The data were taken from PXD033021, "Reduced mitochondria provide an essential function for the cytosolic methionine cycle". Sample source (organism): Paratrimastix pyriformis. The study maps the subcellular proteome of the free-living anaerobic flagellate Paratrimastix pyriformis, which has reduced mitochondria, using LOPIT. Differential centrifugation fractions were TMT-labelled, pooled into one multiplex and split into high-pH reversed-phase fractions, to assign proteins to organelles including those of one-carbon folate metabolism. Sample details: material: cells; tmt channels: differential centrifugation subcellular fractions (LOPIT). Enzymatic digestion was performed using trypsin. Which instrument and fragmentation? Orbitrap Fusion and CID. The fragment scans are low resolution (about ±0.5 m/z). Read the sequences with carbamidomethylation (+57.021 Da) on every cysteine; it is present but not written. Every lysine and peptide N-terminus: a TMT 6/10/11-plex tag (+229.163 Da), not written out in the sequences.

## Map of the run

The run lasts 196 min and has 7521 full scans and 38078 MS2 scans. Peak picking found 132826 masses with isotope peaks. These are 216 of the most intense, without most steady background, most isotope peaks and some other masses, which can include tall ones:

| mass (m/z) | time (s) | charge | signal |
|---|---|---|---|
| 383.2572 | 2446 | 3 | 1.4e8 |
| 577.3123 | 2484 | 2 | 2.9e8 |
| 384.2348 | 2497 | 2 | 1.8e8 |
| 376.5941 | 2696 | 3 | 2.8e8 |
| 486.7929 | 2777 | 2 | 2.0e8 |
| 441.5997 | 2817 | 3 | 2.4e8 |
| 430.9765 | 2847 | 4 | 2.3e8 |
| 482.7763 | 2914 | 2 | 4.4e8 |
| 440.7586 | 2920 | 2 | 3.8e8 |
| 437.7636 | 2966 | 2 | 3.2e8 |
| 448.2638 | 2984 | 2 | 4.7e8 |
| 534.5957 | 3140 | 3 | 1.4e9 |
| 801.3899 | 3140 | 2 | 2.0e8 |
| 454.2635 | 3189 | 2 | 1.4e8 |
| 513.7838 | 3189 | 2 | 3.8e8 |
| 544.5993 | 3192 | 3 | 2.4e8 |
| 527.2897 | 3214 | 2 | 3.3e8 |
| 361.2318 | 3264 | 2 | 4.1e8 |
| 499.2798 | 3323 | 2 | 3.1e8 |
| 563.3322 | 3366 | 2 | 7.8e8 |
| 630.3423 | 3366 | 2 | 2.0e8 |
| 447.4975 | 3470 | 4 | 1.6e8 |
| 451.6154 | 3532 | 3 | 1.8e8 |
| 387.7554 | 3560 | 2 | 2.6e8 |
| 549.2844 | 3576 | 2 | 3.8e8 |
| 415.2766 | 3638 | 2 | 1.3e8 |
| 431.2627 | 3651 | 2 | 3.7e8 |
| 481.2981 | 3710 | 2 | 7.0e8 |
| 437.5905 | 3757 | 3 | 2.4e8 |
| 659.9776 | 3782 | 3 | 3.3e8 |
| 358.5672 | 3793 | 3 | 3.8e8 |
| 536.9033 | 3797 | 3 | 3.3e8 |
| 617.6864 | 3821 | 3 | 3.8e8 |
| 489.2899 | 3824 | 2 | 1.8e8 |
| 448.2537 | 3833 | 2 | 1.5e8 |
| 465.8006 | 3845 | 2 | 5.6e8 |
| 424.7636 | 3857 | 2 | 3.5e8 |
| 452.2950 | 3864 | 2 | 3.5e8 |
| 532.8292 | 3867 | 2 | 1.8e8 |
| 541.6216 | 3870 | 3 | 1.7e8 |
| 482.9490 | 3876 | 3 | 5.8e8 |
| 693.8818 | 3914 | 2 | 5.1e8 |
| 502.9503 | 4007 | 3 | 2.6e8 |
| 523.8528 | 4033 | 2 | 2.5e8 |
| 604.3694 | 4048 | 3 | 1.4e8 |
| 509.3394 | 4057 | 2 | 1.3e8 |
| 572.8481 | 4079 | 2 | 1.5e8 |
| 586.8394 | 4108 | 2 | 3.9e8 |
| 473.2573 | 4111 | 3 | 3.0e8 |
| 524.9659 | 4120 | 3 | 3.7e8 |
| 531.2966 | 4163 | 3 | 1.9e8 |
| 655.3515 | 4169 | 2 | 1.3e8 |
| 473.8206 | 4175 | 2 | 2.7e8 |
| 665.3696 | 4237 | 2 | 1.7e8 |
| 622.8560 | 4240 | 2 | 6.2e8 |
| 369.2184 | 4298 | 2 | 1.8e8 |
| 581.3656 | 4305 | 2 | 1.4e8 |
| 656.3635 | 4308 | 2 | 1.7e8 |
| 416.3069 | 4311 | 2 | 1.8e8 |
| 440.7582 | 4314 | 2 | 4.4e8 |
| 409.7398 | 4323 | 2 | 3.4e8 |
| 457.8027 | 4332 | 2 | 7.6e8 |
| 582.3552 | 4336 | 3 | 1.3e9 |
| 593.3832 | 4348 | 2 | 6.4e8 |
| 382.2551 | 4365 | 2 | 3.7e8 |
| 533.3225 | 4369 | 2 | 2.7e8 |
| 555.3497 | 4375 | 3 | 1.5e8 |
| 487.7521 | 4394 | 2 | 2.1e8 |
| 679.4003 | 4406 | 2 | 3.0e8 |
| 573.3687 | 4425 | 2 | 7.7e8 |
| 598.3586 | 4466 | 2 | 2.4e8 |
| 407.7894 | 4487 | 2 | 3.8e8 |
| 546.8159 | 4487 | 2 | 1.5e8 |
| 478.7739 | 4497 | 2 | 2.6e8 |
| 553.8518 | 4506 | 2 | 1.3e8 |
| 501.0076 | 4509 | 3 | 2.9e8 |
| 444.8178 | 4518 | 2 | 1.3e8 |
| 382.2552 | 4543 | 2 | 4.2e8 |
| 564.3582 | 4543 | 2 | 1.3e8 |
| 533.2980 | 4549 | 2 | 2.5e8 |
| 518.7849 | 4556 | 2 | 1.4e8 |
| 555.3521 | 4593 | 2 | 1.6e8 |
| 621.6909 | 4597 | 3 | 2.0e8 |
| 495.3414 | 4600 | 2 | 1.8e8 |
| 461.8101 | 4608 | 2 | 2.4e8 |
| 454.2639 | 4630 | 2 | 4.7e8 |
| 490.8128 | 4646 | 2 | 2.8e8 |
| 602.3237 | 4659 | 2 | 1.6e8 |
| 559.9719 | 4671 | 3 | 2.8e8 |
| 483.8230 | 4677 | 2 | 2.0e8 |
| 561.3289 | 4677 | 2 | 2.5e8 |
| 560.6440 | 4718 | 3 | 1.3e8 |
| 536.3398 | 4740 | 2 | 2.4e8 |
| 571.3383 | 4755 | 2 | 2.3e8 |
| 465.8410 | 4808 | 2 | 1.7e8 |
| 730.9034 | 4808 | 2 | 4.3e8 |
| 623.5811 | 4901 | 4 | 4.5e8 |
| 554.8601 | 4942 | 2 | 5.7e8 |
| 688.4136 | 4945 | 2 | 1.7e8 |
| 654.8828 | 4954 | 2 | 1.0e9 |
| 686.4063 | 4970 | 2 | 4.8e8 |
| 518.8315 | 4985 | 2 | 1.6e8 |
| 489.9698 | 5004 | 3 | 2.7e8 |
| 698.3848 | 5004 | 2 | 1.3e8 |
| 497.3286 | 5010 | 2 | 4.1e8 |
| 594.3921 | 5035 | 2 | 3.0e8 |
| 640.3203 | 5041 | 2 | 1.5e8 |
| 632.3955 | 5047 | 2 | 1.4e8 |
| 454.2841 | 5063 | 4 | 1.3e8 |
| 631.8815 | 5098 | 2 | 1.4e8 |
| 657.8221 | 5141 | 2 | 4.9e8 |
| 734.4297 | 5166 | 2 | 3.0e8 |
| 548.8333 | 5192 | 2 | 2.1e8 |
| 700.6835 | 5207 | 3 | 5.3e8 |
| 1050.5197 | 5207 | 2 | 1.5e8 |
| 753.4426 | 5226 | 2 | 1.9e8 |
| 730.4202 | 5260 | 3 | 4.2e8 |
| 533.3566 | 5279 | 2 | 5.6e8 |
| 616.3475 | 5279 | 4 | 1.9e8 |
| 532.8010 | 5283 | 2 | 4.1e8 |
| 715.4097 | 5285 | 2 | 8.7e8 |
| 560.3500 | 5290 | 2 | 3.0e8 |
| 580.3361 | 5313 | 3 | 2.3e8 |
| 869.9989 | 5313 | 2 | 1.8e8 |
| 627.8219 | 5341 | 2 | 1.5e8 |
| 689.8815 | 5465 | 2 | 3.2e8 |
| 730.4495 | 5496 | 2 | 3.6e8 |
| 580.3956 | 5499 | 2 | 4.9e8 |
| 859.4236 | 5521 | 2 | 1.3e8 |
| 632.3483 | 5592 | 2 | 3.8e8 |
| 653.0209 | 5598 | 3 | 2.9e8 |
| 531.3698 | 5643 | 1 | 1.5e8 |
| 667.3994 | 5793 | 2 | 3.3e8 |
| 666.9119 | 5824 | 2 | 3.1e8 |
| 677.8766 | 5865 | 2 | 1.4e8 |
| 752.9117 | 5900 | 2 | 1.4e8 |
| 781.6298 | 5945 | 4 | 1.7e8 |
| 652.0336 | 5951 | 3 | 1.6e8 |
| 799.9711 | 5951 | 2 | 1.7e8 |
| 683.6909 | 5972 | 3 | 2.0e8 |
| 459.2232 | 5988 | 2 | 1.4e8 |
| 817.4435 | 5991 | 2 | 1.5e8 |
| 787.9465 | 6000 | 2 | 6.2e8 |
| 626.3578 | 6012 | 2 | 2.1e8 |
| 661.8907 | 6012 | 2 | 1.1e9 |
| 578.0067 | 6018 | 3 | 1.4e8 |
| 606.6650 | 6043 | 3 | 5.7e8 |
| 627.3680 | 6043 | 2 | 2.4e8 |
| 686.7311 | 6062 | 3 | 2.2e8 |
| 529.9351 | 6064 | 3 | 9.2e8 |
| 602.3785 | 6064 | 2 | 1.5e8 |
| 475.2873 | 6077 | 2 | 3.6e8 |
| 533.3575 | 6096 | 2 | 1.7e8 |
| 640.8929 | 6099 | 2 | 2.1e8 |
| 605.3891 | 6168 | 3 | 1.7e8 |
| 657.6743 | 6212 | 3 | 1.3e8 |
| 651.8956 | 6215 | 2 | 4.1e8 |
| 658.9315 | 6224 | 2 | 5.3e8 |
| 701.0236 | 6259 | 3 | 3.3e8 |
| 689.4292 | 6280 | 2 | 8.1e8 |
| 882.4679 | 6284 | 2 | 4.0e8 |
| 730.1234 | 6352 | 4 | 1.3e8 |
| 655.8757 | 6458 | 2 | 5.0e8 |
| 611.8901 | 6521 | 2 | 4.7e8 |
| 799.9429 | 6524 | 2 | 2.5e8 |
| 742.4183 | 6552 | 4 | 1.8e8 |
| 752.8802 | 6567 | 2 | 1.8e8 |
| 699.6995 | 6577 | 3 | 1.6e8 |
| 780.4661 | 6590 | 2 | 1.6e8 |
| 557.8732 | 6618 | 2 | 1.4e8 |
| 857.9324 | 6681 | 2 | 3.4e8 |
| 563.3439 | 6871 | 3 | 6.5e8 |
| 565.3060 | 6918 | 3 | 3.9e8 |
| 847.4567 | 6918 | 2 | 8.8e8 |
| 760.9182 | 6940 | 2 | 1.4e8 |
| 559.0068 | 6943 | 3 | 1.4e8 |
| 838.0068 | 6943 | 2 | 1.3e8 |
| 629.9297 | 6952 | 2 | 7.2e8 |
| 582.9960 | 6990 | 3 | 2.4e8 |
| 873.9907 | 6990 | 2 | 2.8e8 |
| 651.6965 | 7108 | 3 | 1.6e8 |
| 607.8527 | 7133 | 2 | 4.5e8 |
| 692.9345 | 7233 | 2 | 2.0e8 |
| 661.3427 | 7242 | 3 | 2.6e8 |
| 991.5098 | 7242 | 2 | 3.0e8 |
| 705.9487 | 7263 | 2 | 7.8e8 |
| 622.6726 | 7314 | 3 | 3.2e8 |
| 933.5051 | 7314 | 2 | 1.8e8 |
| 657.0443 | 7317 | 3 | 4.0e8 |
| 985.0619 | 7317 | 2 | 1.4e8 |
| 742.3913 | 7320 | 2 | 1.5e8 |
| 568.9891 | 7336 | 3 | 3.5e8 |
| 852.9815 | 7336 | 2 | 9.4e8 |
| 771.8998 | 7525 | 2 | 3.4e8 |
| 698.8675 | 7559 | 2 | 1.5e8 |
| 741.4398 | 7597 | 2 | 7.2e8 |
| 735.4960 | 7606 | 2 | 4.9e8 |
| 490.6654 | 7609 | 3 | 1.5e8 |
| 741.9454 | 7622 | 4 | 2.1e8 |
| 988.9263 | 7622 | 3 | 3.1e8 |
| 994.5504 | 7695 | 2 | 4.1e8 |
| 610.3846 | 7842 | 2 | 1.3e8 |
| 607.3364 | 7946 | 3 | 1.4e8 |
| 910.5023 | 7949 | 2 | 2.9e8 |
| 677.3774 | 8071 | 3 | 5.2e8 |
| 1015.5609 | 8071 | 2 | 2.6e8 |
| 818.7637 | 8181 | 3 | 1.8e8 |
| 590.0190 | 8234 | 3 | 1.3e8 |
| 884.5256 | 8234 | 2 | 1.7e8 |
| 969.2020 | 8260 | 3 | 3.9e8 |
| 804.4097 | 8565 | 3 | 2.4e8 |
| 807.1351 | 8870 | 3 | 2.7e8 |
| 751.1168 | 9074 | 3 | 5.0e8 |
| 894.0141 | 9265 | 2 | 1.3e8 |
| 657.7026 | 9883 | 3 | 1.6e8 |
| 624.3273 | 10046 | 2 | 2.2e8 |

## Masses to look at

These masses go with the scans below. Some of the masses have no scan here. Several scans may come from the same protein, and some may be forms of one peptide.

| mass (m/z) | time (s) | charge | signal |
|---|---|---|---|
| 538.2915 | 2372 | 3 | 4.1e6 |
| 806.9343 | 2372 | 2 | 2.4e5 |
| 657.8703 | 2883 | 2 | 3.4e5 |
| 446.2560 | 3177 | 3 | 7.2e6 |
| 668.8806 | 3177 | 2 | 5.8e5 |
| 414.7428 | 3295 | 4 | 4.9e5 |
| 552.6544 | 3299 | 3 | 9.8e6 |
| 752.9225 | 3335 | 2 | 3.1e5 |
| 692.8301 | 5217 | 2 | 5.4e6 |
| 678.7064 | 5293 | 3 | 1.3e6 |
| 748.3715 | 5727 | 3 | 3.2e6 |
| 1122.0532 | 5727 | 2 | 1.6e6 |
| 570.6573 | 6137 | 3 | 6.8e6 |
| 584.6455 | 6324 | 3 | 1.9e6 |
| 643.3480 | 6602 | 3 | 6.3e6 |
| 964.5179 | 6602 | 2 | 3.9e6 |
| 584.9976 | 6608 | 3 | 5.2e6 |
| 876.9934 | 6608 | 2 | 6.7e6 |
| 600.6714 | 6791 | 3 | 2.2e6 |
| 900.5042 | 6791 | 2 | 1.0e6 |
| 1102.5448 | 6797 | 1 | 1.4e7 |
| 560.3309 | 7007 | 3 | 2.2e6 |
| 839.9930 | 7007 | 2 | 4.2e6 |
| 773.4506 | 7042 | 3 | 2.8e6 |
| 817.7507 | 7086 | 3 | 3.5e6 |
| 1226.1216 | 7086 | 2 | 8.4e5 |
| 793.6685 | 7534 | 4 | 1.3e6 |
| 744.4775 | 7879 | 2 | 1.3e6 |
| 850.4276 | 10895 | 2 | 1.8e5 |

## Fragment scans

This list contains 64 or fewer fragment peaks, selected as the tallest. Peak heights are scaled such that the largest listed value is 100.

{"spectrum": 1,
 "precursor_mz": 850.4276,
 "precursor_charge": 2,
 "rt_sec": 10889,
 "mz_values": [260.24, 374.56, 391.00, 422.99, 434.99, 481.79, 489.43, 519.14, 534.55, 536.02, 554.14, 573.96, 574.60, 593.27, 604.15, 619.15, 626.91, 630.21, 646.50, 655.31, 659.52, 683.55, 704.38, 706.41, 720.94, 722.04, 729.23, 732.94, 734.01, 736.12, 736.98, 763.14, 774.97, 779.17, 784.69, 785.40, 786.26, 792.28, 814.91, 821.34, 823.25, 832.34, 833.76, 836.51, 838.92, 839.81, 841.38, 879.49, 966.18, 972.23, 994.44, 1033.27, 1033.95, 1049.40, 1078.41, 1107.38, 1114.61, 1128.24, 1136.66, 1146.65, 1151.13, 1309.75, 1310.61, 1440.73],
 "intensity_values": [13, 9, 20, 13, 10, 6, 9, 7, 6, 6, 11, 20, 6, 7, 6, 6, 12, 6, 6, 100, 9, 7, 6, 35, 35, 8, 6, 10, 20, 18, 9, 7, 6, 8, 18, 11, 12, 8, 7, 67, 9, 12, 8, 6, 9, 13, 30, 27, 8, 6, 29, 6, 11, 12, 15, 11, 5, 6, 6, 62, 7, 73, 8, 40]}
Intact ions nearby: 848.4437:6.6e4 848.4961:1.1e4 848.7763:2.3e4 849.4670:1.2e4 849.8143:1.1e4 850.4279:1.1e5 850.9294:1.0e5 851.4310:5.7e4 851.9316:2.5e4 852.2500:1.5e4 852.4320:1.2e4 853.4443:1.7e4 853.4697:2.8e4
Fragment annotation: 260.24 y2 +QL, 879.49 y7, 994.44 y8 +D, 593.27 b3 +DTF, 706.41 b4 +L, 821.34 b5 +D, 1146.65 b8 +PDL, 1309.75 b9 +Y, 1440.73 b10 +M, 841.38 precursor-H2O(2+), 1310.61 b9+i
Proposed peptides:
#1 DTFLDPDLYMQL (99%)
From: DNA-directed RNA polymerase subunit (PAPYR_4329, A0ABQ8UK52)

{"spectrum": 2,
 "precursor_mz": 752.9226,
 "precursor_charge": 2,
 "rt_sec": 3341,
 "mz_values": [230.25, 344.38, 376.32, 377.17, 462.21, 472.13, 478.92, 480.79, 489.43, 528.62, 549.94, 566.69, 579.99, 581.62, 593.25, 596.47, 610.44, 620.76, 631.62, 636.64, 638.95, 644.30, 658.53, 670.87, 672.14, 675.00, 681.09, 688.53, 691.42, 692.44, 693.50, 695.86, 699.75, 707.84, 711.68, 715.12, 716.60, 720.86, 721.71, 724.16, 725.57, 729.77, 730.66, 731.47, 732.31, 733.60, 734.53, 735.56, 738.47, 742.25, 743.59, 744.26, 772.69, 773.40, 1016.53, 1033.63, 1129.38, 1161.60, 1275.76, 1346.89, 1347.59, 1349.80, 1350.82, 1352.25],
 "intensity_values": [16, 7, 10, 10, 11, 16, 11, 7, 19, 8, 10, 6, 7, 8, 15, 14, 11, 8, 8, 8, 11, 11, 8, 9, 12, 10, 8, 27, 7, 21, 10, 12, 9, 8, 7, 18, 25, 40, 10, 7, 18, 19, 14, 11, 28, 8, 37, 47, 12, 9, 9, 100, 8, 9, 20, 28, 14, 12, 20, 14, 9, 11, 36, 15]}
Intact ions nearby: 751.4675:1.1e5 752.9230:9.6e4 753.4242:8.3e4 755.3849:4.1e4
Fragment annotation: 376.32 y1 +K, 489.43 y2 +L, 732.31 y4 +NE, 1033.63 y7 +AET, 1161.60 y8 +Q, 581.62 y8(2+), 344.38 b1 +N, 472.13 b2 +Q, 672.14 b4 +AE, 773.40 b5 +T, 1016.53 b7 +NE, 1129.38 b8 +L, 744.26 precursor-H2O(2+)
Proposed peptides:
#1 NQAETNELK (98%)
From: Uncharacterized protein (PAPYR_6727, A0ABQ8UK83)

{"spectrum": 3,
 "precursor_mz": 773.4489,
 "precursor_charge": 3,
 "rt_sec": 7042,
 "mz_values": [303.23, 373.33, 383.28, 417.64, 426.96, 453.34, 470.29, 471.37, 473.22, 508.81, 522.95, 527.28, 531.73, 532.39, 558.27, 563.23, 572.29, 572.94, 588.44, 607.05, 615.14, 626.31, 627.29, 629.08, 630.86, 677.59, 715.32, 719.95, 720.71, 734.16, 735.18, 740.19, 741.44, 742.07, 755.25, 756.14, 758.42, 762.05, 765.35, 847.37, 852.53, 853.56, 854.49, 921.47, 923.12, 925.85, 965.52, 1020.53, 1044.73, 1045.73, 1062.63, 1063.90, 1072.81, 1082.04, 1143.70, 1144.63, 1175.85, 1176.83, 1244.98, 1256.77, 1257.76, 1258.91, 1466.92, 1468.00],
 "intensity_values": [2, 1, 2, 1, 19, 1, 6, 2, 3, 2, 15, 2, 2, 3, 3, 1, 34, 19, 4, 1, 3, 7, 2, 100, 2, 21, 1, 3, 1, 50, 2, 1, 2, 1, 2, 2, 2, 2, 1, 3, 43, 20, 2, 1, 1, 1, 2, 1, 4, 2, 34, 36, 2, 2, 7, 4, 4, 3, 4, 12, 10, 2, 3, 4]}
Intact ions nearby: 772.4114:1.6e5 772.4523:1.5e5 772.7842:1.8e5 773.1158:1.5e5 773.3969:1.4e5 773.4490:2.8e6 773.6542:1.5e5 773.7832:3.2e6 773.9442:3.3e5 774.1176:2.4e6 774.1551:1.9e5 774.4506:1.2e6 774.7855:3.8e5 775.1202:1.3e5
Fragment annotation: 626.31 y6, 852.53 y8 +PE, 426.96 y8(2+), 965.52 y9 +I, 1062.63 y10 +P, 1175.85 y11 +L, 473.22 b6(2+), 1143.70 b8 +VV, 572.29 b8(2+), 1256.77 b9 +L, 629.08 b9(2+), 677.59 b10(2+) +P, 1466.92 b11 +I, 734.16 b11(2+), 847.37 b13(2+) +PE, 1072.81 b18(2+), 1063.90 b18-H2O(2+), 303.23 a1, 522.95 b7(2+) or y10-H2O(2+), 627.29 y6+i, 853.56 y8+i, 1144.63 b8+i, 1176.83 y11+i, 1257.76 b9+i
Proposed peptides:
#1 TREEEAVVLPIPEGVPVVR (99%)
From: histidine kinase (PAPYR_4923, A0ABQ8UNP8)

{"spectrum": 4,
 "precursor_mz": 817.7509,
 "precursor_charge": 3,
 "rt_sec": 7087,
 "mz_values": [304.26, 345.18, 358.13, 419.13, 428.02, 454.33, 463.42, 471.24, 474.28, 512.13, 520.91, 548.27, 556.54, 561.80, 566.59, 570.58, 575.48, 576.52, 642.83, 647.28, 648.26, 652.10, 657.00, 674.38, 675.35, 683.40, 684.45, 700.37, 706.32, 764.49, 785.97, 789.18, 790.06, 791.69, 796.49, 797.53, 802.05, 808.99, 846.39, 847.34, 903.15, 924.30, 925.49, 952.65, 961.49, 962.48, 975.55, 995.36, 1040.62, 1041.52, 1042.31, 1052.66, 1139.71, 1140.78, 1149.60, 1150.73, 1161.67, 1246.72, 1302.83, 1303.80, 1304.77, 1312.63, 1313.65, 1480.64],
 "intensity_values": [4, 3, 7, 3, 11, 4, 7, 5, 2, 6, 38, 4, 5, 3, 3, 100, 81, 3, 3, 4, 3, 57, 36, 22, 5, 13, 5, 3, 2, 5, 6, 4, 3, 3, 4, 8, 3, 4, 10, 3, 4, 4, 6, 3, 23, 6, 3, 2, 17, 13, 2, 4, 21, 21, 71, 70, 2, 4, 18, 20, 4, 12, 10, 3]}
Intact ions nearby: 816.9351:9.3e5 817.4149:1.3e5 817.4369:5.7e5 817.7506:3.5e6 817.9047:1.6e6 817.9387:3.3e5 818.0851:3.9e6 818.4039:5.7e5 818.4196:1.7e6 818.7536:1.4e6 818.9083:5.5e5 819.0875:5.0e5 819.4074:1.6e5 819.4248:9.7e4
Fragment annotation: 304.26 y2 +ER, 419.13 y3 +D, 548.27 y4 +E, 647.28 y5 +V, 924.30 y7 +NY, 995.36 y8 +A, 1149.60 y10 +PG, 575.48 y10(2+), 1312.63 y11 +Y, 657.00 y11(2+), 706.32 y12(2+) +V, 358.13 b1 +Q, 471.24 b2 +L, 683.40 b4 +VI, 797.53 b5 +N, 428.02 b6(2+) +G, 925.49 b7 +A, 1040.62 b8 +D, 520.91 b8(2+), 1139.71 b9 +V, 1302.83 b10 +Y, 652.10 b10(2+), 700.37 b11(2+) +P, 903.15 b15(2+), 952.65 b16(2+) +V, 454.33 b2-NH3, 570.58 b9(2+) or b3, 684.45 b4+i, 1041.52 b8+i, 1313.65 y11+i
Proposed peptides:
#1 QLVINGADVYPGANYVEDER (99%)
From: DNA-directed RNA polymerase subunit (PAPYR_4329, A0ABQ8UK52)

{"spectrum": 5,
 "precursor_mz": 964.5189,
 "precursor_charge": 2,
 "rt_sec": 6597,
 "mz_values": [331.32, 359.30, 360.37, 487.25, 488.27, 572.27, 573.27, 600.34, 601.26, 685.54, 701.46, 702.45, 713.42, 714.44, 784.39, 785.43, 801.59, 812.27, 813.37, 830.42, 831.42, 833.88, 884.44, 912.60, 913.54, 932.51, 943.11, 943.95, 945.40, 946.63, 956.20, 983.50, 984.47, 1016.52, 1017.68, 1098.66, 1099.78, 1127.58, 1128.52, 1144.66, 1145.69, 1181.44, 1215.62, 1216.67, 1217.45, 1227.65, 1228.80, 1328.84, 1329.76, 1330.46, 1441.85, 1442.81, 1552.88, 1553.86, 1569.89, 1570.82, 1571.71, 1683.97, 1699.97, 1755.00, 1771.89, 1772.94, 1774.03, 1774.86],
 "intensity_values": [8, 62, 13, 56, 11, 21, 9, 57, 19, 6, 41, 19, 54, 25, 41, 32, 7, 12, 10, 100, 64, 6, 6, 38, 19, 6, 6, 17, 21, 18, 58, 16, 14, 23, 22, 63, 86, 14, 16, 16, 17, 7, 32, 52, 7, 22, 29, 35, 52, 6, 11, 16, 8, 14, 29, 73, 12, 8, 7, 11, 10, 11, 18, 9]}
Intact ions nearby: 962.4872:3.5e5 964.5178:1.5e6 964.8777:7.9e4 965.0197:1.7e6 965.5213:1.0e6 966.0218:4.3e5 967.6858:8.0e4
Fragment annotation: 701.46 y7, 830.42 y8 +E, 945.40 y9 +D, 1016.52 y10 +A, 1144.66 y11 +Q, 1215.62 y12 +A, 1328.84 y13 +L, 1441.85 y14 +I, 1569.89 y15 +Q, 487.25 b2 +EQ, 600.34 b3 +I, 713.42 b4 +L, 784.39 b5 +A, 912.60 b6 +Q, 983.50 b7 +A, 1098.66 b8 +D, 1227.65 b9 +E, 1127.58 y11-NH3, 331.32 a1, 572.27 a3, 685.54 a4, 884.44 a6, 359.30 y3 or b1, 1552.88 y15-NH3 or b13-NH3, 488.27 b2+i, 601.26 b3+i, 702.45 y7+i, 714.44 b4+i, 831.42 y8+i, 913.54 b6+i
Proposed peptides:
#1 EQILAQADEGGLDIAR (99%)
From: DNA-directed RNA polymerase subunit (PAPYR_4329, A0ABQ8UK52)

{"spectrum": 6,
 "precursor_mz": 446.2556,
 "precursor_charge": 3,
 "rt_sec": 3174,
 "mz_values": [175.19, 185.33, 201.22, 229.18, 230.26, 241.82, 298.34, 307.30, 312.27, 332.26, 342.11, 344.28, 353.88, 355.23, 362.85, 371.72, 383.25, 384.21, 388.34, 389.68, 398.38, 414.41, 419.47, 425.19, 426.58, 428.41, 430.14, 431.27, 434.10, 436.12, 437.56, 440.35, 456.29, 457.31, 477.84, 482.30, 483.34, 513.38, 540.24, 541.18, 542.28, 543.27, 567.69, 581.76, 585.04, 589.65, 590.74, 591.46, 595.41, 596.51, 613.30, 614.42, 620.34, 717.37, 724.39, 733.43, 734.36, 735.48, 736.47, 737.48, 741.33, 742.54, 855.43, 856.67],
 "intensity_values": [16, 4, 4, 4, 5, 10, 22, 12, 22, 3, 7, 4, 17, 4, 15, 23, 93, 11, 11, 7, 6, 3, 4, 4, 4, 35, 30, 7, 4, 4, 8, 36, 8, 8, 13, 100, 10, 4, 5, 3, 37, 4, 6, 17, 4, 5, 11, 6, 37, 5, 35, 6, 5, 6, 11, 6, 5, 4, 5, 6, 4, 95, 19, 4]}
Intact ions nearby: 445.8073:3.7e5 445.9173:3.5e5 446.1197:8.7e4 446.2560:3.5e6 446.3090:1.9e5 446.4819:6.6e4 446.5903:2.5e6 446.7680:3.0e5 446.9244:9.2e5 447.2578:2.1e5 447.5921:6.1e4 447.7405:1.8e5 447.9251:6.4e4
Fragment annotation: 175.19 y1 +R, 312.27 y2 +H, 383.25 y3 +A, 482.30 y4 +V, 241.82 y4(2+), 595.41 y5 +L, 724.39 y6 +E, 398.38 y7(2+) +A, 388.34 b2 +GT, 542.28 b4 +PG, 613.30 b5 +A, 307.30 b5(2+), 742.54 b6 +E, 371.72 b6(2+), 855.43 b7 +L, 428.41 b7(2+), 477.84 b8(2+) +V, 513.38 b9(2+) +A, 581.76 b10(2+) +H, 353.88 y6-H2O(2+), 298.34 y5(2+) or b5-H2O(2+), 362.85 y6(2+) or b6-H2O(2+), 440.35 precursor-H2O(3+), 384.21 y3+i, 483.34 y4+i, 543.27 b4+i, 596.51 y5+i, 614.42 b5+i
Proposed peptides:
#1 GTPGAELVAHR (99%)
From: DNA-directed RNA polymerase subunit (PAPYR_4329, A0ABQ8UK52)

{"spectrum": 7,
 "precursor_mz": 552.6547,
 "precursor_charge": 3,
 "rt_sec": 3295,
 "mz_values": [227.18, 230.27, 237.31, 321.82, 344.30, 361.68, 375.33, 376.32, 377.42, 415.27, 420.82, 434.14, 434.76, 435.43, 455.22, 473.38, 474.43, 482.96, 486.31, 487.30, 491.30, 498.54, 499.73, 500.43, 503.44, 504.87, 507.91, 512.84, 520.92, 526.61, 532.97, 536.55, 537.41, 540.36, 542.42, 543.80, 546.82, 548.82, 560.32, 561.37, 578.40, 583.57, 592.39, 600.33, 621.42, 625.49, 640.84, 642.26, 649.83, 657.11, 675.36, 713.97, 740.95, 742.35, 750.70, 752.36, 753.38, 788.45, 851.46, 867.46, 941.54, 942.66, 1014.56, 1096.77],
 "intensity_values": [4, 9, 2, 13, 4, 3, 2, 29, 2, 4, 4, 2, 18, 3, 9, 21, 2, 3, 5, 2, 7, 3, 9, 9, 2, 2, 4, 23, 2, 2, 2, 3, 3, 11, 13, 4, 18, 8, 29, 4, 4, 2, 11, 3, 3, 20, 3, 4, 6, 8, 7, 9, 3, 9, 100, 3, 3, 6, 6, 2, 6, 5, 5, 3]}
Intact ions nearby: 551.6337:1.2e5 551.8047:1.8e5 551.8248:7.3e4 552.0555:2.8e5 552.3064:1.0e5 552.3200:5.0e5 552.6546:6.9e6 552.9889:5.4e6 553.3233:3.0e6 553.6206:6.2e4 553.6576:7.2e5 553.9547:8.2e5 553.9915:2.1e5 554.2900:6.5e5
Fragment annotation: 376.32 y1 +K, 473.38 y2 +P, 560.32 y3 +S, 675.36 y4 +D, 788.45 y5 +L, 1014.56 y7 +PE, 507.91 y7(2+), 621.42 y9(2+) +AR, 657.11 y10(2+) +A, 344.30 b1 +N, 415.27 b2 +A, 486.31 b3 +A, 642.26 b4 +R, 321.82 b4(2+), 434.76 b6(2+) +PE, 491.30 b7(2+) +L, 1096.77 b8 +D, 548.82 b8(2+), 592.39 b9(2+) +S, 640.84 b10(2+) +P, 455.22 y2-H2O, 542.42 y3-H2O, 625.49 b4-NH3, 546.82 precursor-H2O(3+), 377.42 y1+i, 474.43 y2+i, 561.37 y3+i
Proposed peptides:
#1 NAARPELDSPK (99%)
From: DNA-directed RNA polymerase subunit (PAPYR_4329, A0ABQ8UK52)

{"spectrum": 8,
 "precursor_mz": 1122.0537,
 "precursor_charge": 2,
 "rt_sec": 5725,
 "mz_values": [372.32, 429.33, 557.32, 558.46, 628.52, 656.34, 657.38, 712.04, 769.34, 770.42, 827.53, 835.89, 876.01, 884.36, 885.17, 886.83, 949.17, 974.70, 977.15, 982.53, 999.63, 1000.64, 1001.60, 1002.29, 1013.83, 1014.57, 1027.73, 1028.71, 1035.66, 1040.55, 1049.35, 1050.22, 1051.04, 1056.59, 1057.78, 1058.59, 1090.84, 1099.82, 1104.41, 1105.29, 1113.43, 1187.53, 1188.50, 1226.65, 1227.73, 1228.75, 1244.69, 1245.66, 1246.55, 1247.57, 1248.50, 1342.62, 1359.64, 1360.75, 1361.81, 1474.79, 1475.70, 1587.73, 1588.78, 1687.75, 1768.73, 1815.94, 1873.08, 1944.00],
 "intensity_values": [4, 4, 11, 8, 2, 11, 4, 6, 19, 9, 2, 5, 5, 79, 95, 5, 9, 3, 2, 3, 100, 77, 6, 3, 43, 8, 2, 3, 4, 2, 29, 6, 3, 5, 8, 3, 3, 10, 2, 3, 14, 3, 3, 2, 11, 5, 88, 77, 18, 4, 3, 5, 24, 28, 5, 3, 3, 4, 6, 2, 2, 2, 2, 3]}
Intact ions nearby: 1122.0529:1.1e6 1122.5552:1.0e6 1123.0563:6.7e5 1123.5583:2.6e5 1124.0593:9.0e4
Fragment annotation: 977.15 y8, 1187.53 y10 +PL, 1244.69 y11 +G, 1359.64 y12 +D, 1474.79 y13 +D, 1587.73 y14 +L, 372.32 b2 +AA, 429.33 b3 +G, 557.32 b4 +Q, 656.34 b5 +V, 769.34 b6 +L, 884.36 b7 +D, 999.63 b8 +D, 1056.59 b9 +G, 949.17 b16(2+), 1013.83 b17(2+) +E, 1049.35 b18(2+) +A, 1226.65 y11-H2O, 1227.73 y11-NH3, 1342.62 y12-NH3, 982.53 b8-NH3, 628.52 a5, 657.38 b5+i, 770.42 b6+i, 1000.64 b8+i, 1188.50 y10+i, 1228.75 y11-NH3+i, 1245.66 y11+i, 1475.70 y13+i
Proposed peptides:
#1 AAGQVLDDGPLRETDEEAQ (99%)
From: DNA-directed RNA polymerase subunit (PAPYR_4329, A0ABQ8UK52)

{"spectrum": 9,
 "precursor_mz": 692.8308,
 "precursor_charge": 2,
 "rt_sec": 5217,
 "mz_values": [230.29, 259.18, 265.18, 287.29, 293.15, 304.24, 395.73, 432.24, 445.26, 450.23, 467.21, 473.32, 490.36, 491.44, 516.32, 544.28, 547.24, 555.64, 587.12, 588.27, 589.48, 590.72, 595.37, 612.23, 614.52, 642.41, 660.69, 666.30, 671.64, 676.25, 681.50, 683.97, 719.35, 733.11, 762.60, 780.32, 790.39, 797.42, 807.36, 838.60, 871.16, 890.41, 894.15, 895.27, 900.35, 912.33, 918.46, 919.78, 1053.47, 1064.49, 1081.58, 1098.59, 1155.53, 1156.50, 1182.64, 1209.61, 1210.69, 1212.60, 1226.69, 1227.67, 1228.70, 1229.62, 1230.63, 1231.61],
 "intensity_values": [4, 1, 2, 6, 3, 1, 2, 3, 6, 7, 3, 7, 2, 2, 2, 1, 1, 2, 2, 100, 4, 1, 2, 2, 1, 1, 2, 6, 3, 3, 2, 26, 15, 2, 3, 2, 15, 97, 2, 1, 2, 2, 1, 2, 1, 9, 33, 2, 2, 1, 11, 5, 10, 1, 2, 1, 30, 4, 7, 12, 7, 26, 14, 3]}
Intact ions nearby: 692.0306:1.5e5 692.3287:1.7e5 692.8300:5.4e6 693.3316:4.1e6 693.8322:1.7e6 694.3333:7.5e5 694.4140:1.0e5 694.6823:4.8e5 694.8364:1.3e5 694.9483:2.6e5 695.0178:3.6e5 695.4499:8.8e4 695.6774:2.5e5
Fragment annotation: 467.21 y3 +YER, 595.37 y4 +Q, 666.30 y5 +A, 797.42 y6 +M, 912.33 y7 +D, 1098.59 y8 +W, 287.29 b1 +G, 473.32 b2 +W, 588.27 b3 +D, 719.35 b4 +M, 790.39 b5 +A, 918.46 b6 +Q, 1081.58 b7 +Y, 1210.69 b8 +E, 450.23 y3-NH3, 780.32 y6-NH3, 445.26 a2, 890.41 a6, 683.97 precursor-H2O(2+)
Proposed peptides:
#1 GWDMAQYER (99%)
From: DNA-directed RNA polymerase subunit (PAPYR_4329, A0ABQ8UK52)

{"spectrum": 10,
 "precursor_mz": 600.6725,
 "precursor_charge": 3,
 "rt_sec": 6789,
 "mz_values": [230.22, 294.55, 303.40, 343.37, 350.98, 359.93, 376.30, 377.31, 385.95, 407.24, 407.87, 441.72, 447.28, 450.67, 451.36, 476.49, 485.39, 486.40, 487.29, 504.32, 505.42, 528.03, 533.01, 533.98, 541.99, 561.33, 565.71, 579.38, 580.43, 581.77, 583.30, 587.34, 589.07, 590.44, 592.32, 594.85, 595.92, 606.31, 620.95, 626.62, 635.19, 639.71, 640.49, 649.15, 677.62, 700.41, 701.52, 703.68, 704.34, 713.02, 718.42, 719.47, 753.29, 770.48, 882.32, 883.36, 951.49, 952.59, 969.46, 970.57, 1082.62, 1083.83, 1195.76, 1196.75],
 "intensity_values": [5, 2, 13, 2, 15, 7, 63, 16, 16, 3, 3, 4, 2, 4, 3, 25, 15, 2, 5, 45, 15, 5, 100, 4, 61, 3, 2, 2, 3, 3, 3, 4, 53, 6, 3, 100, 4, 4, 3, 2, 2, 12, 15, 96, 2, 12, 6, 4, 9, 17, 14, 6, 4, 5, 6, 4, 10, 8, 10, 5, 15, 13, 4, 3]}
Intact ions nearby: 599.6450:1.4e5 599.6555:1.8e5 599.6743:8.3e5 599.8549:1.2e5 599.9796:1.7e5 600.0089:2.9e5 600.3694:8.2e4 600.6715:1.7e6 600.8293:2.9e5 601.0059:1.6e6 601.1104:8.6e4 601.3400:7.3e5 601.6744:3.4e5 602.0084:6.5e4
Fragment annotation: 376.30 y1 +K, 504.32 y2 +Q, 303.40 y3(2+) +T, 718.42 y4 +L, 359.93 y4(2+), 590.44 b3 +SCI, 753.29 b4 +Y, 882.32 b5 +E, 441.72 b5(2+), 969.46 b6 +S, 485.39 b6(2+), 1082.62 b7 +L, 541.99 b7(2+), 1195.76 b8 +L, 649.15 b9(2+) +T, 713.02 b10(2+) +Q, 487.29 y2-NH3, 587.34 y3-H2O, 700.41 y4-H2O, 951.49 b6-H2O, 476.49 b6-H2O(2+), 533.01 b7-H2O(2+), 704.34 b10-H2O(2+) or b10-NH3(2+), 594.85 precursor-H2O(3+), 377.31 y1+i, 505.42 y2+i, 719.47 y4+i, 883.36 b5+i, 970.57 b6+i, 1196.75 b8+i
Proposed peptides:
#1 SCIYESLLTQK (99%)
From: histidine kinase (PAPYR_4923, A0ABQ8UNP8)

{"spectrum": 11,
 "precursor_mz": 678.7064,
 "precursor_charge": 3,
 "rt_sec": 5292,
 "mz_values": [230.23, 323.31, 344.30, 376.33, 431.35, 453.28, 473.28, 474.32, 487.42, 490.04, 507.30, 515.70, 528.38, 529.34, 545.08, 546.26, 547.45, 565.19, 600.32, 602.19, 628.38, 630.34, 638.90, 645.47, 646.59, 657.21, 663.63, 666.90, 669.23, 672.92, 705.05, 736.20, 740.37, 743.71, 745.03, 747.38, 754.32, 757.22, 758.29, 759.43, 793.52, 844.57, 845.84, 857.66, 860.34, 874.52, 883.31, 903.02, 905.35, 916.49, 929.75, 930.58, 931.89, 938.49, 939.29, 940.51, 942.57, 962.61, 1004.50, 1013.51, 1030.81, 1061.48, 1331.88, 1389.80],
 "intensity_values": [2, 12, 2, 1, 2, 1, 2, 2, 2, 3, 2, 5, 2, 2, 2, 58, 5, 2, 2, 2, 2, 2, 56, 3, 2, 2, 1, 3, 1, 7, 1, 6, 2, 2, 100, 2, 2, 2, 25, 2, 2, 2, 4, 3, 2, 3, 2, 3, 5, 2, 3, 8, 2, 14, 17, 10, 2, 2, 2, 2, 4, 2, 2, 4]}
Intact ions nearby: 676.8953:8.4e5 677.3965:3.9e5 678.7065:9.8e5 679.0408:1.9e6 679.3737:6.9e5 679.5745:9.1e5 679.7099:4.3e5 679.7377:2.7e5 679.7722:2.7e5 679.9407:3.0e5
Fragment annotation: 645.47 y3 +LKR, 323.31 y3(2+), 874.52 y5 +ND, 1030.81 y7 +GV, 515.70 y7(2+), 638.90 y9(2+) +FV, 745.03 y11(2+) +PD, 845.84 y13(2+) +SD, 431.35 b2 +NS, 546.26 b3 +D, 758.29 b5 +PD, 905.35 b6 +F, 1004.50 b7 +V, 1061.48 b8 +G, 1389.80 b11 +VND, 930.58 b13(2+) +LK, 672.92 precursor-H2O(3+), 547.45 b3+i, 646.59 y3+i, 759.43 b5+i
Proposed peptides:
#1 NSDPDFVGVNDLKR (99%)
From: CBM20 domain-containing protein (PAPYR_3249, A0ABQ8URA9)

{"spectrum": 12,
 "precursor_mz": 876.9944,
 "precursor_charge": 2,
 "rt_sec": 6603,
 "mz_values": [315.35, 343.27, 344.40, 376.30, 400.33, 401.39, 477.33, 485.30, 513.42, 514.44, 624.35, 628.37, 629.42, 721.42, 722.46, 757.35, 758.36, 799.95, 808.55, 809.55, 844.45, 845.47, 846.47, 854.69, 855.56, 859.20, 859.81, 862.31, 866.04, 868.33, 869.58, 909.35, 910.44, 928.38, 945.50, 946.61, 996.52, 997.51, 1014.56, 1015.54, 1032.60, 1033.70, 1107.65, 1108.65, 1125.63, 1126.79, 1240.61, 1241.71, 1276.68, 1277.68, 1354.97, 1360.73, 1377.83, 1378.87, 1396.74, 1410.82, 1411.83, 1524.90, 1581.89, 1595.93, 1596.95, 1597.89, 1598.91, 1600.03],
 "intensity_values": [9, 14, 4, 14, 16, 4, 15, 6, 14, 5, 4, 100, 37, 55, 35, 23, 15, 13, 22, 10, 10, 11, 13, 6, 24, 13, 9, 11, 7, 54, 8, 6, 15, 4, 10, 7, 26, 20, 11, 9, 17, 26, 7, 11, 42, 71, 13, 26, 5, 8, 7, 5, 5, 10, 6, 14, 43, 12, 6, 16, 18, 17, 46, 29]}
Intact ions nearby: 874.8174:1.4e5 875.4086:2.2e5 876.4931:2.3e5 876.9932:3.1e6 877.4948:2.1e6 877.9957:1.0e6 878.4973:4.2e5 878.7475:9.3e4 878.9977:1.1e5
Fragment annotation: 376.30 y1 +K, 477.33 y2 +T, 624.35 y3 +F, 721.42 y4 +P, 808.55 y5 +S, 996.52 y7 +ST, 1125.63 y8 +E, 1240.61 y9 +D, 1410.82 y11 +GI, 343.27 b1 +I, 400.33 b2 +G, 513.42 b3 +I, 628.37 b4 +D, 757.35 b5 +E, 844.45 b6 +S, 945.50 b7 +T, 1032.60 b8 +S, 1276.68 b10 +PF, 1377.83 b11 +T, 1107.65 y8-H2O, 1108.65 y8-NH3, 1014.56 b8-H2O, 1360.73 b11-NH3, 315.35 a1, 485.30 a3, 868.33 precursor-H2O(2+), 401.39 b2+i, 514.44 b3+i, 629.42 b4+i, 809.55 y5+i, 946.61 b7+i, 997.51 y7+i
Proposed peptides:
#1 IGIDESTSPFTK (99%)
From: DNA-directed RNA polymerase subunit (PAPYR_4329, A0ABQ8UK52)

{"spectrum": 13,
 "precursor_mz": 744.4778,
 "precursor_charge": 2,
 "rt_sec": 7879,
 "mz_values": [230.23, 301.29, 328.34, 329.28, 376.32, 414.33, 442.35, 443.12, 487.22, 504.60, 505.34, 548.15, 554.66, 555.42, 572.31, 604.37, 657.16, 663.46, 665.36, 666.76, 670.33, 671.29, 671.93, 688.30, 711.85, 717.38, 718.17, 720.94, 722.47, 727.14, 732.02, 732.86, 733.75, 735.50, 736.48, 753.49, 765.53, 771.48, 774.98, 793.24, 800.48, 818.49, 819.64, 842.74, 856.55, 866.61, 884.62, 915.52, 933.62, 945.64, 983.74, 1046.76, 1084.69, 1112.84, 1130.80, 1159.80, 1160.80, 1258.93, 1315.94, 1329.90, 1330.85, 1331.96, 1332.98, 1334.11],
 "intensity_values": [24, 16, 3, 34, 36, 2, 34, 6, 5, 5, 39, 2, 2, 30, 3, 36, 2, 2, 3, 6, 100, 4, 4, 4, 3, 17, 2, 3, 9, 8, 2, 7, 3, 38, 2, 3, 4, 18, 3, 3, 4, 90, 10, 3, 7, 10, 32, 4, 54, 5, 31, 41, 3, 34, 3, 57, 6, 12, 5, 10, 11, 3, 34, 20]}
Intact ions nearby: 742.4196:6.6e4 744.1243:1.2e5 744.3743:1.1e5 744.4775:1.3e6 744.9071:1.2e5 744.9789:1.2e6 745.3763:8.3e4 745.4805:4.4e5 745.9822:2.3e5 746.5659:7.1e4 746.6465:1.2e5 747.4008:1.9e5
Fragment annotation: 376.32 y1 +K, 505.34 y2 +E, 604.37 y3 +V, 717.38 y4 +L, 818.49 y5 +T, 933.62 y6 +D, 1046.76 y7 +L, 1159.80 y8 +L, 329.28 b1 +V, 442.35 b2 +L, 555.42 b3 +L, 670.33 b4 +D, 771.48 b5 +T, 884.62 b6 +L, 983.74 b7 +V, 1112.84 b8 +E, 800.48 y5-H2O, 915.52 y6-H2O, 753.49 b5-H2O, 866.61 b6-H2O, 301.29 a1, 414.33 a2, 1084.69 a8, 735.50 precursor-H2O(2+), 671.29 b4+i, 819.64 y5+i, 1160.80 y8+i
Proposed peptides:
#1 VLLDTLVEK (99%)
From: DNA-directed RNA polymerase subunit (PAPYR_4329, A0ABQ8UK52)

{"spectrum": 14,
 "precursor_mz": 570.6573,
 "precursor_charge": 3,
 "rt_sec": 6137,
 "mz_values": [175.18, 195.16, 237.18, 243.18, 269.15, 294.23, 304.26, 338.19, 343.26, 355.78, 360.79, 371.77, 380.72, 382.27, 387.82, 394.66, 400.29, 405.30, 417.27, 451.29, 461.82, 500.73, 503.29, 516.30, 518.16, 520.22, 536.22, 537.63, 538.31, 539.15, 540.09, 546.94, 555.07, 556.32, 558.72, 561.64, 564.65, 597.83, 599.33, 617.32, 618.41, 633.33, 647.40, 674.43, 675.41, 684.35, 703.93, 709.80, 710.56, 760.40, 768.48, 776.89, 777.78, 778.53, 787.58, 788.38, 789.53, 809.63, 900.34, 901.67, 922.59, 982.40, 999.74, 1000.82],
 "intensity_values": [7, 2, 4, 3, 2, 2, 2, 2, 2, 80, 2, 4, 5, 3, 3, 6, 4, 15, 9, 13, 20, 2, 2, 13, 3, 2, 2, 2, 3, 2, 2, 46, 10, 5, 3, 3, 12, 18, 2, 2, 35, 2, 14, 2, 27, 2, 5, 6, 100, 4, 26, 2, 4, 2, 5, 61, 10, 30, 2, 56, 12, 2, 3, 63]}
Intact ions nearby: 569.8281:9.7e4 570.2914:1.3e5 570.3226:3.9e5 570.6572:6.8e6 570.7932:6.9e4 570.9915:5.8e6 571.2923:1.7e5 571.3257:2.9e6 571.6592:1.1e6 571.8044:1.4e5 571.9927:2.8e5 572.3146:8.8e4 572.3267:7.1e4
Fragment annotation: 175.18 y1 +R, 417.27 y3 +LE, 516.30 y4 +V, 710.56 y6 +HG, 355.78 y6(2+), 809.63 y7 +V, 405.30 y7(2+), 922.59 y8 +L, 461.82 y8(2+), 546.94 y10(2+) +GI, 343.26 b1 +I, 618.41 b3 +CD, 675.41 b4 +G, 788.38 b5 +I, 901.67 b6 +L, 451.29 b6(2+), 1000.82 b7 +V, 597.83 b9(2+) +HG, 703.93 b11(2+) +VL, 768.48 b12(2+) +E, 400.29 y3-NH3, 556.32 y5-NH3, 647.40 b10(2+) or a4, 564.65 precursor-H2O(3+), 789.53 b5+i
Proposed peptides:
#1 ICDGILVHGVLER (99%)
From: DNA-directed RNA polymerase subunit (PAPYR_4329, A0ABQ8UK52)

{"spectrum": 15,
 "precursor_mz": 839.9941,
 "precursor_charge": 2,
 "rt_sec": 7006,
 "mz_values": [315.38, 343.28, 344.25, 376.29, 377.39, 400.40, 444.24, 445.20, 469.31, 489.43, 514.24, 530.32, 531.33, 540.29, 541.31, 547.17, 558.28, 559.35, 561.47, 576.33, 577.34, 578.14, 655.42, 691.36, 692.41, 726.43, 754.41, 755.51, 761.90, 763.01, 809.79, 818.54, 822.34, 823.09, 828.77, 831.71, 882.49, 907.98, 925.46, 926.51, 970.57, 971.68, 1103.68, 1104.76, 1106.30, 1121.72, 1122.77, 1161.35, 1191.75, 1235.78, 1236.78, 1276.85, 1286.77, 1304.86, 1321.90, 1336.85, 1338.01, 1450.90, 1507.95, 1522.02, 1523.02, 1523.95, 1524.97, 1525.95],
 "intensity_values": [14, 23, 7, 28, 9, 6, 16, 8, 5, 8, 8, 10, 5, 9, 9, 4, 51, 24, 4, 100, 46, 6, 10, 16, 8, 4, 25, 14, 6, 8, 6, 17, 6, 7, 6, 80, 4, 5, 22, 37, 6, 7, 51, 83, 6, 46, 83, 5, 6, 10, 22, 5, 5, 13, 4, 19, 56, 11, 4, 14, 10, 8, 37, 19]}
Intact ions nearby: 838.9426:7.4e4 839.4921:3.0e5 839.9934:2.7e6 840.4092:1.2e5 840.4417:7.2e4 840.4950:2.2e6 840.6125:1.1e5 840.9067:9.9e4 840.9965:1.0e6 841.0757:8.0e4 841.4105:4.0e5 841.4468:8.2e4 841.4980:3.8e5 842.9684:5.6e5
Fragment annotation: 376.29 y1 +K, 489.43 y2 +L, 576.33 y3 +S, 691.36 y4 +D, 925.46 y6 +SF, 1121.72 y8 +PV, 561.47 y8(2+), 1235.78 y9 +N, 1336.85 y10 +T, 343.28 b1 +I, 444.24 b2 +T, 558.28 b3 +N, 655.42 b4 +P, 754.41 b5 +V, 1103.68 b8 +SFD, 540.29 b3-H2O, 970.57 b7-H2O, 1286.77 b10-NH3, 530.32 a3, 726.43 a5, 377.39 y1+i, 577.34 y3+i, 692.41 y4+i, 755.51 b5+i
Proposed peptides:
#1 ITNPVSFDSLK (99%)
From: DNA-directed RNA polymerase subunit (PAPYR_4329, A0ABQ8UK52)

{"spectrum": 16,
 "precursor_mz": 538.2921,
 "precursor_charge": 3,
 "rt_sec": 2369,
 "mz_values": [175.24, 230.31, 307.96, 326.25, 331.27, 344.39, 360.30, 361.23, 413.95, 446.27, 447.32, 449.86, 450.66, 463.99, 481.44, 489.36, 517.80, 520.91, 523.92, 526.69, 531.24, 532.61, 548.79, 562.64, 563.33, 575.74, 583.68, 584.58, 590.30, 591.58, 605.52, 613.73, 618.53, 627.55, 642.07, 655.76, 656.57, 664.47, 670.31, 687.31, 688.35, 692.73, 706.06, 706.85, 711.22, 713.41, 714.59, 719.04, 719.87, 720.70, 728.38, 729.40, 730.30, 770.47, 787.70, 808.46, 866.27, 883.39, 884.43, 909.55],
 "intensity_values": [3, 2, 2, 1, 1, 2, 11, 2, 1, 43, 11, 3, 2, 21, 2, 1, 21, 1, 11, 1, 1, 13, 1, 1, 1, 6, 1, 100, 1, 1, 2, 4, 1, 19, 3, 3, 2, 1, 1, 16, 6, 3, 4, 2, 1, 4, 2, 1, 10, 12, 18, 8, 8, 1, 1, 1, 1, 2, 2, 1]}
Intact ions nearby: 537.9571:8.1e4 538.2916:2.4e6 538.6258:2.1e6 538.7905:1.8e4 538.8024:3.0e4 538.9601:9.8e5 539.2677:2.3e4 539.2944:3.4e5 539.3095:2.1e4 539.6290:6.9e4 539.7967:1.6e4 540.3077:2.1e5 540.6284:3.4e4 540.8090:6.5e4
Fragment annotation: 175.24 y1 +R, 360.30 y3 +GQ, 687.31 y6 +PTE, 344.39 y6(2+), 584.58 y11(2+), 642.07 y12(2+) +D, 446.27 b2 +TD, 713.41 b5 +APV, 463.99 b7(2+) +GR, 627.55 b10(2+) +PTE, 655.76 b11(2+) +G, 719.87 b12(2+) +Q, 883.39 y8-NH3, 532.61 precursor-H2O(3+), 361.23 y3+i, 447.32 b2+i, 688.35 y6+i, 714.59 b5+i
Proposed peptides:
#1 TDAPVGRPTEGQR (99%)
From: CBM20 domain-containing protein (PAPYR_3249, A0ABQ8URA9)

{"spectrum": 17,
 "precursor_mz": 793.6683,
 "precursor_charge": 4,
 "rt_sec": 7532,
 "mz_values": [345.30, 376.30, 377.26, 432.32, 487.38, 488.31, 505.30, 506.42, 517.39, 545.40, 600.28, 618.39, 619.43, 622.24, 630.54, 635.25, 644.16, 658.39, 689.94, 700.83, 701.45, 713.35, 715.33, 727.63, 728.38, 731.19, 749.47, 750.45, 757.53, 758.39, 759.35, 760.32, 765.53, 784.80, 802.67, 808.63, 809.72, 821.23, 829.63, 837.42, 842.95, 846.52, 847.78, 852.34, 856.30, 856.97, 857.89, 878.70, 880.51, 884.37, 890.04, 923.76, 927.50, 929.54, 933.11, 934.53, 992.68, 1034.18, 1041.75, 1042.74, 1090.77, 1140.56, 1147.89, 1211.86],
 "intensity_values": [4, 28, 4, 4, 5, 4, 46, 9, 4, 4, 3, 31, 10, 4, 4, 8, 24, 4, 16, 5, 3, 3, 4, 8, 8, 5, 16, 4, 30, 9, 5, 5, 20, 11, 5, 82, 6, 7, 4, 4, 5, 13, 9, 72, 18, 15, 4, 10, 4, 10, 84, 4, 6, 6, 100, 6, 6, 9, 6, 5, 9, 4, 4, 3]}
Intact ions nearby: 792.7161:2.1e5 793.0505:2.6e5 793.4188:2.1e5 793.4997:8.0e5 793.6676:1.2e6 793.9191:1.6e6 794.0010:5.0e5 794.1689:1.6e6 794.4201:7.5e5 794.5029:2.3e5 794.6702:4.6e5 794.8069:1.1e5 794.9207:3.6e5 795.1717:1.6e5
Fragment annotation: 376.30 y1 +K, 505.30 y2 +E, 618.39 y3 +L, 749.47 y4 +M, 878.70 y5 +E, 992.68 y6 +N, 757.53 b9(2+), 856.30 b11(2+) +PT, 1034.18 b14(2+) +PEE, 689.94 b14(3+), 1090.77 b15(2+) +L, 727.63 b15(3+), 765.53 b16(3+) +N, 808.63 b17(3+) +E, 852.34 b18(3+) +M, 890.04 b19(3+) +L, 933.11 b20(3+) +E, 487.38 y2-H2O, 847.78 b11-H2O(2+) or b11-NH3(2+), 377.26 y1+i, 506.42 y2+i, 619.43 y3+i, 750.45 y4+i
Proposed peptides:
#1 HKDETAEMLPTPEELNEMLEK (98%)
From: DNA-directed RNA polymerase subunit (PAPYR_4329, A0ABQ8UK52)

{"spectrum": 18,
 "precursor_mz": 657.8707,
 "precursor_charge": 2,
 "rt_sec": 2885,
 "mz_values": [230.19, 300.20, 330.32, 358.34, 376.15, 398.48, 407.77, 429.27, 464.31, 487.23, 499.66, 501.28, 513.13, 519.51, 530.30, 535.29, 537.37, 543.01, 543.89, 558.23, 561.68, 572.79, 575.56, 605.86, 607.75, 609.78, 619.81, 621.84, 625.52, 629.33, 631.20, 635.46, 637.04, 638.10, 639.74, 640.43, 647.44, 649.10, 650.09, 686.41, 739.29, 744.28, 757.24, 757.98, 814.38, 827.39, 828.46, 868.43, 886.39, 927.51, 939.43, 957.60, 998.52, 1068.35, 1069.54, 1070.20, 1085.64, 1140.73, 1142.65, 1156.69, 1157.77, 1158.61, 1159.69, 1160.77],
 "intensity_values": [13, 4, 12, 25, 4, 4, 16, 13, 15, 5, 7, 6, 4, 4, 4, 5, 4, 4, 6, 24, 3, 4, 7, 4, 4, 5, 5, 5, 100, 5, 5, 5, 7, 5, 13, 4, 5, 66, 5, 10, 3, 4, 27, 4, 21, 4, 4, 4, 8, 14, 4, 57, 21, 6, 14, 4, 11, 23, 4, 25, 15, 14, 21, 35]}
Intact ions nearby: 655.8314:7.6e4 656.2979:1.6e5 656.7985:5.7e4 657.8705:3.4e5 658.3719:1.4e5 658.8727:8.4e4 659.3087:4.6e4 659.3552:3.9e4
Fragment annotation: 501.28 y5, 629.33 y6 +Q, 757.24 y7 +Q, 886.39 y8 +E, 957.60 y9 +A, 358.34 b1 +Q, 429.27 b2 +A, 558.23 b3 +E, 686.41 b4 +Q, 814.38 b5 +Q, 927.51 b6 +L, 998.52 b7 +A, 1069.54 b8 +A, 1140.73 b9 +A, 300.20 y3-NH3, 868.43 y8-H2O, 939.43 y9-H2O, 330.32 a1, 530.30 a3, 649.10 precursor-H2O(2+)
Proposed peptides:
#1 QAEQQLAAAR (99%)
From: Uncharacterized protein (PAPYR_6727, A0ABQ8UK83)

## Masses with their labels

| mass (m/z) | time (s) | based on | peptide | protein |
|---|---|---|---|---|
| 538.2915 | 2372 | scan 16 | TDAPVGRPTEGQR | CBM20 domain-containing protein (A0ABQ8URA9) |
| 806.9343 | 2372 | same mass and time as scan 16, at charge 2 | TDAPVGRPTEGQR | CBM20 domain-containing protein (A0ABQ8URA9) |
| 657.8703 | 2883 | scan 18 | QAEQQLAAAR | Uncharacterized protein (A0ABQ8UK83) |
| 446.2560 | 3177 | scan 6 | GTPGAELVAHR | DNA-directed RNA polymerase subunit (A0ABQ8UK52) |
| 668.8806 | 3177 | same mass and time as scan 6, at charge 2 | GTPGAELVAHR | DNA-directed RNA polymerase subunit (A0ABQ8UK52) |
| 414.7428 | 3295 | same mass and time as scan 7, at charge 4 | NAARPELDSPK | DNA-directed RNA polymerase subunit (A0ABQ8UK52) |
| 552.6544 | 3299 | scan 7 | NAARPELDSPK | DNA-directed RNA polymerase subunit (A0ABQ8UK52) |
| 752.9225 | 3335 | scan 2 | NQAETNELK | Uncharacterized protein (A0ABQ8UK83) |
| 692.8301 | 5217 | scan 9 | GWDMAQYER | DNA-directed RNA polymerase subunit (A0ABQ8UK52) |
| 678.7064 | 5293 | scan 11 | NSDPDFVGVNDLKR | CBM20 domain-containing protein (A0ABQ8URA9) |
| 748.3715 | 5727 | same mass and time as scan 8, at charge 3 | AAGQVLDDGPLRETDEEAQ | DNA-directed RNA polymerase subunit (A0ABQ8UK52) |
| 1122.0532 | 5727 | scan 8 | AAGQVLDDGPLRETDEEAQ | DNA-directed RNA polymerase subunit (A0ABQ8UK52) |
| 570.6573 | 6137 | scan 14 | ICDGILVHGVLER | DNA-directed RNA polymerase subunit (A0ABQ8UK52) |
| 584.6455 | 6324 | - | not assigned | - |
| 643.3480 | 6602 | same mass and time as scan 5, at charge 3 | EQILAQADEGGLDIAR | DNA-directed RNA polymerase subunit (A0ABQ8UK52) |
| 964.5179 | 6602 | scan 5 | EQILAQADEGGLDIAR | DNA-directed RNA polymerase subunit (A0ABQ8UK52) |
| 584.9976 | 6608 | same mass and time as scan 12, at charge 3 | IGIDESTSPFTK | DNA-directed RNA polymerase subunit (A0ABQ8UK52) |
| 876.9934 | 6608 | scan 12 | IGIDESTSPFTK | DNA-directed RNA polymerase subunit (A0ABQ8UK52) |
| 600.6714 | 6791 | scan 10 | SCIYESLLTQK | histidine kinase (A0ABQ8UNP8) |
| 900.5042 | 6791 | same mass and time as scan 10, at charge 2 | SCIYESLLTQK | histidine kinase (A0ABQ8UNP8) |
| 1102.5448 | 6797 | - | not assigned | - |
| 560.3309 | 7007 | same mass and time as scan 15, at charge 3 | ITNPVSFDSLK | DNA-directed RNA polymerase subunit (A0ABQ8UK52) |
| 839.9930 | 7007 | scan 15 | ITNPVSFDSLK | DNA-directed RNA polymerase subunit (A0ABQ8UK52) |
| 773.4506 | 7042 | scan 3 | TREEEAVVLPIPEGVPVVR | histidine kinase (A0ABQ8UNP8) |
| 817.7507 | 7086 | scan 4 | QLVINGADVYPGANYVEDER | DNA-directed RNA polymerase subunit (A0ABQ8UK52) |
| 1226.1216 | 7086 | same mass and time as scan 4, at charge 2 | QLVINGADVYPGANYVEDER | DNA-directed RNA polymerase subunit (A0ABQ8UK52) |
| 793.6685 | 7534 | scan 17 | HKDETAEMLPTPEELNEMLEK | DNA-directed RNA polymerase subunit (A0ABQ8UK52) |
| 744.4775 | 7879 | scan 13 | VLLDTLVEK | DNA-directed RNA polymerase subunit (A0ABQ8UK52) |
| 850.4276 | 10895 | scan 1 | DTFLDPDLYMQL | DNA-directed RNA polymerase subunit (A0ABQ8UK52) |

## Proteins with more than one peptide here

- Scans 1, 4, 5, 6, 7, 8, 9, 12, 13, 14, 15 and 17: 12 peptides of DNA-directed RNA polymerase subunit (PAPYR_4329, A0ABQ8UK52). These scans cover residues 25-35, 140-160, 343-351, 613-632, 781-792, 866-878, 940-955, 1242-1252, 1338-1348, 1688-1696, 1808-1819 and 1941-1959 of its 1959 residues.
- Scans 2 and 18: 2 peptides of Uncharacterized protein (PAPYR_6727, A0ABQ8UK83). These scans cover residues 578-587 and 981-989 of its 2169 residues.
- Scans 3 and 10: 2 peptides of histidine kinase (PAPYR_4923, A0ABQ8UNP8). These scans cover residues 982-992 and 1087-1105 of its 1303 residues.
- Scans 11 and 16: 2 peptides of CBM20 domain-containing protein (PAPYR_3249, A0ABQ8URA9). These scans cover residues 201-214 and 283-295 of its 355 residues.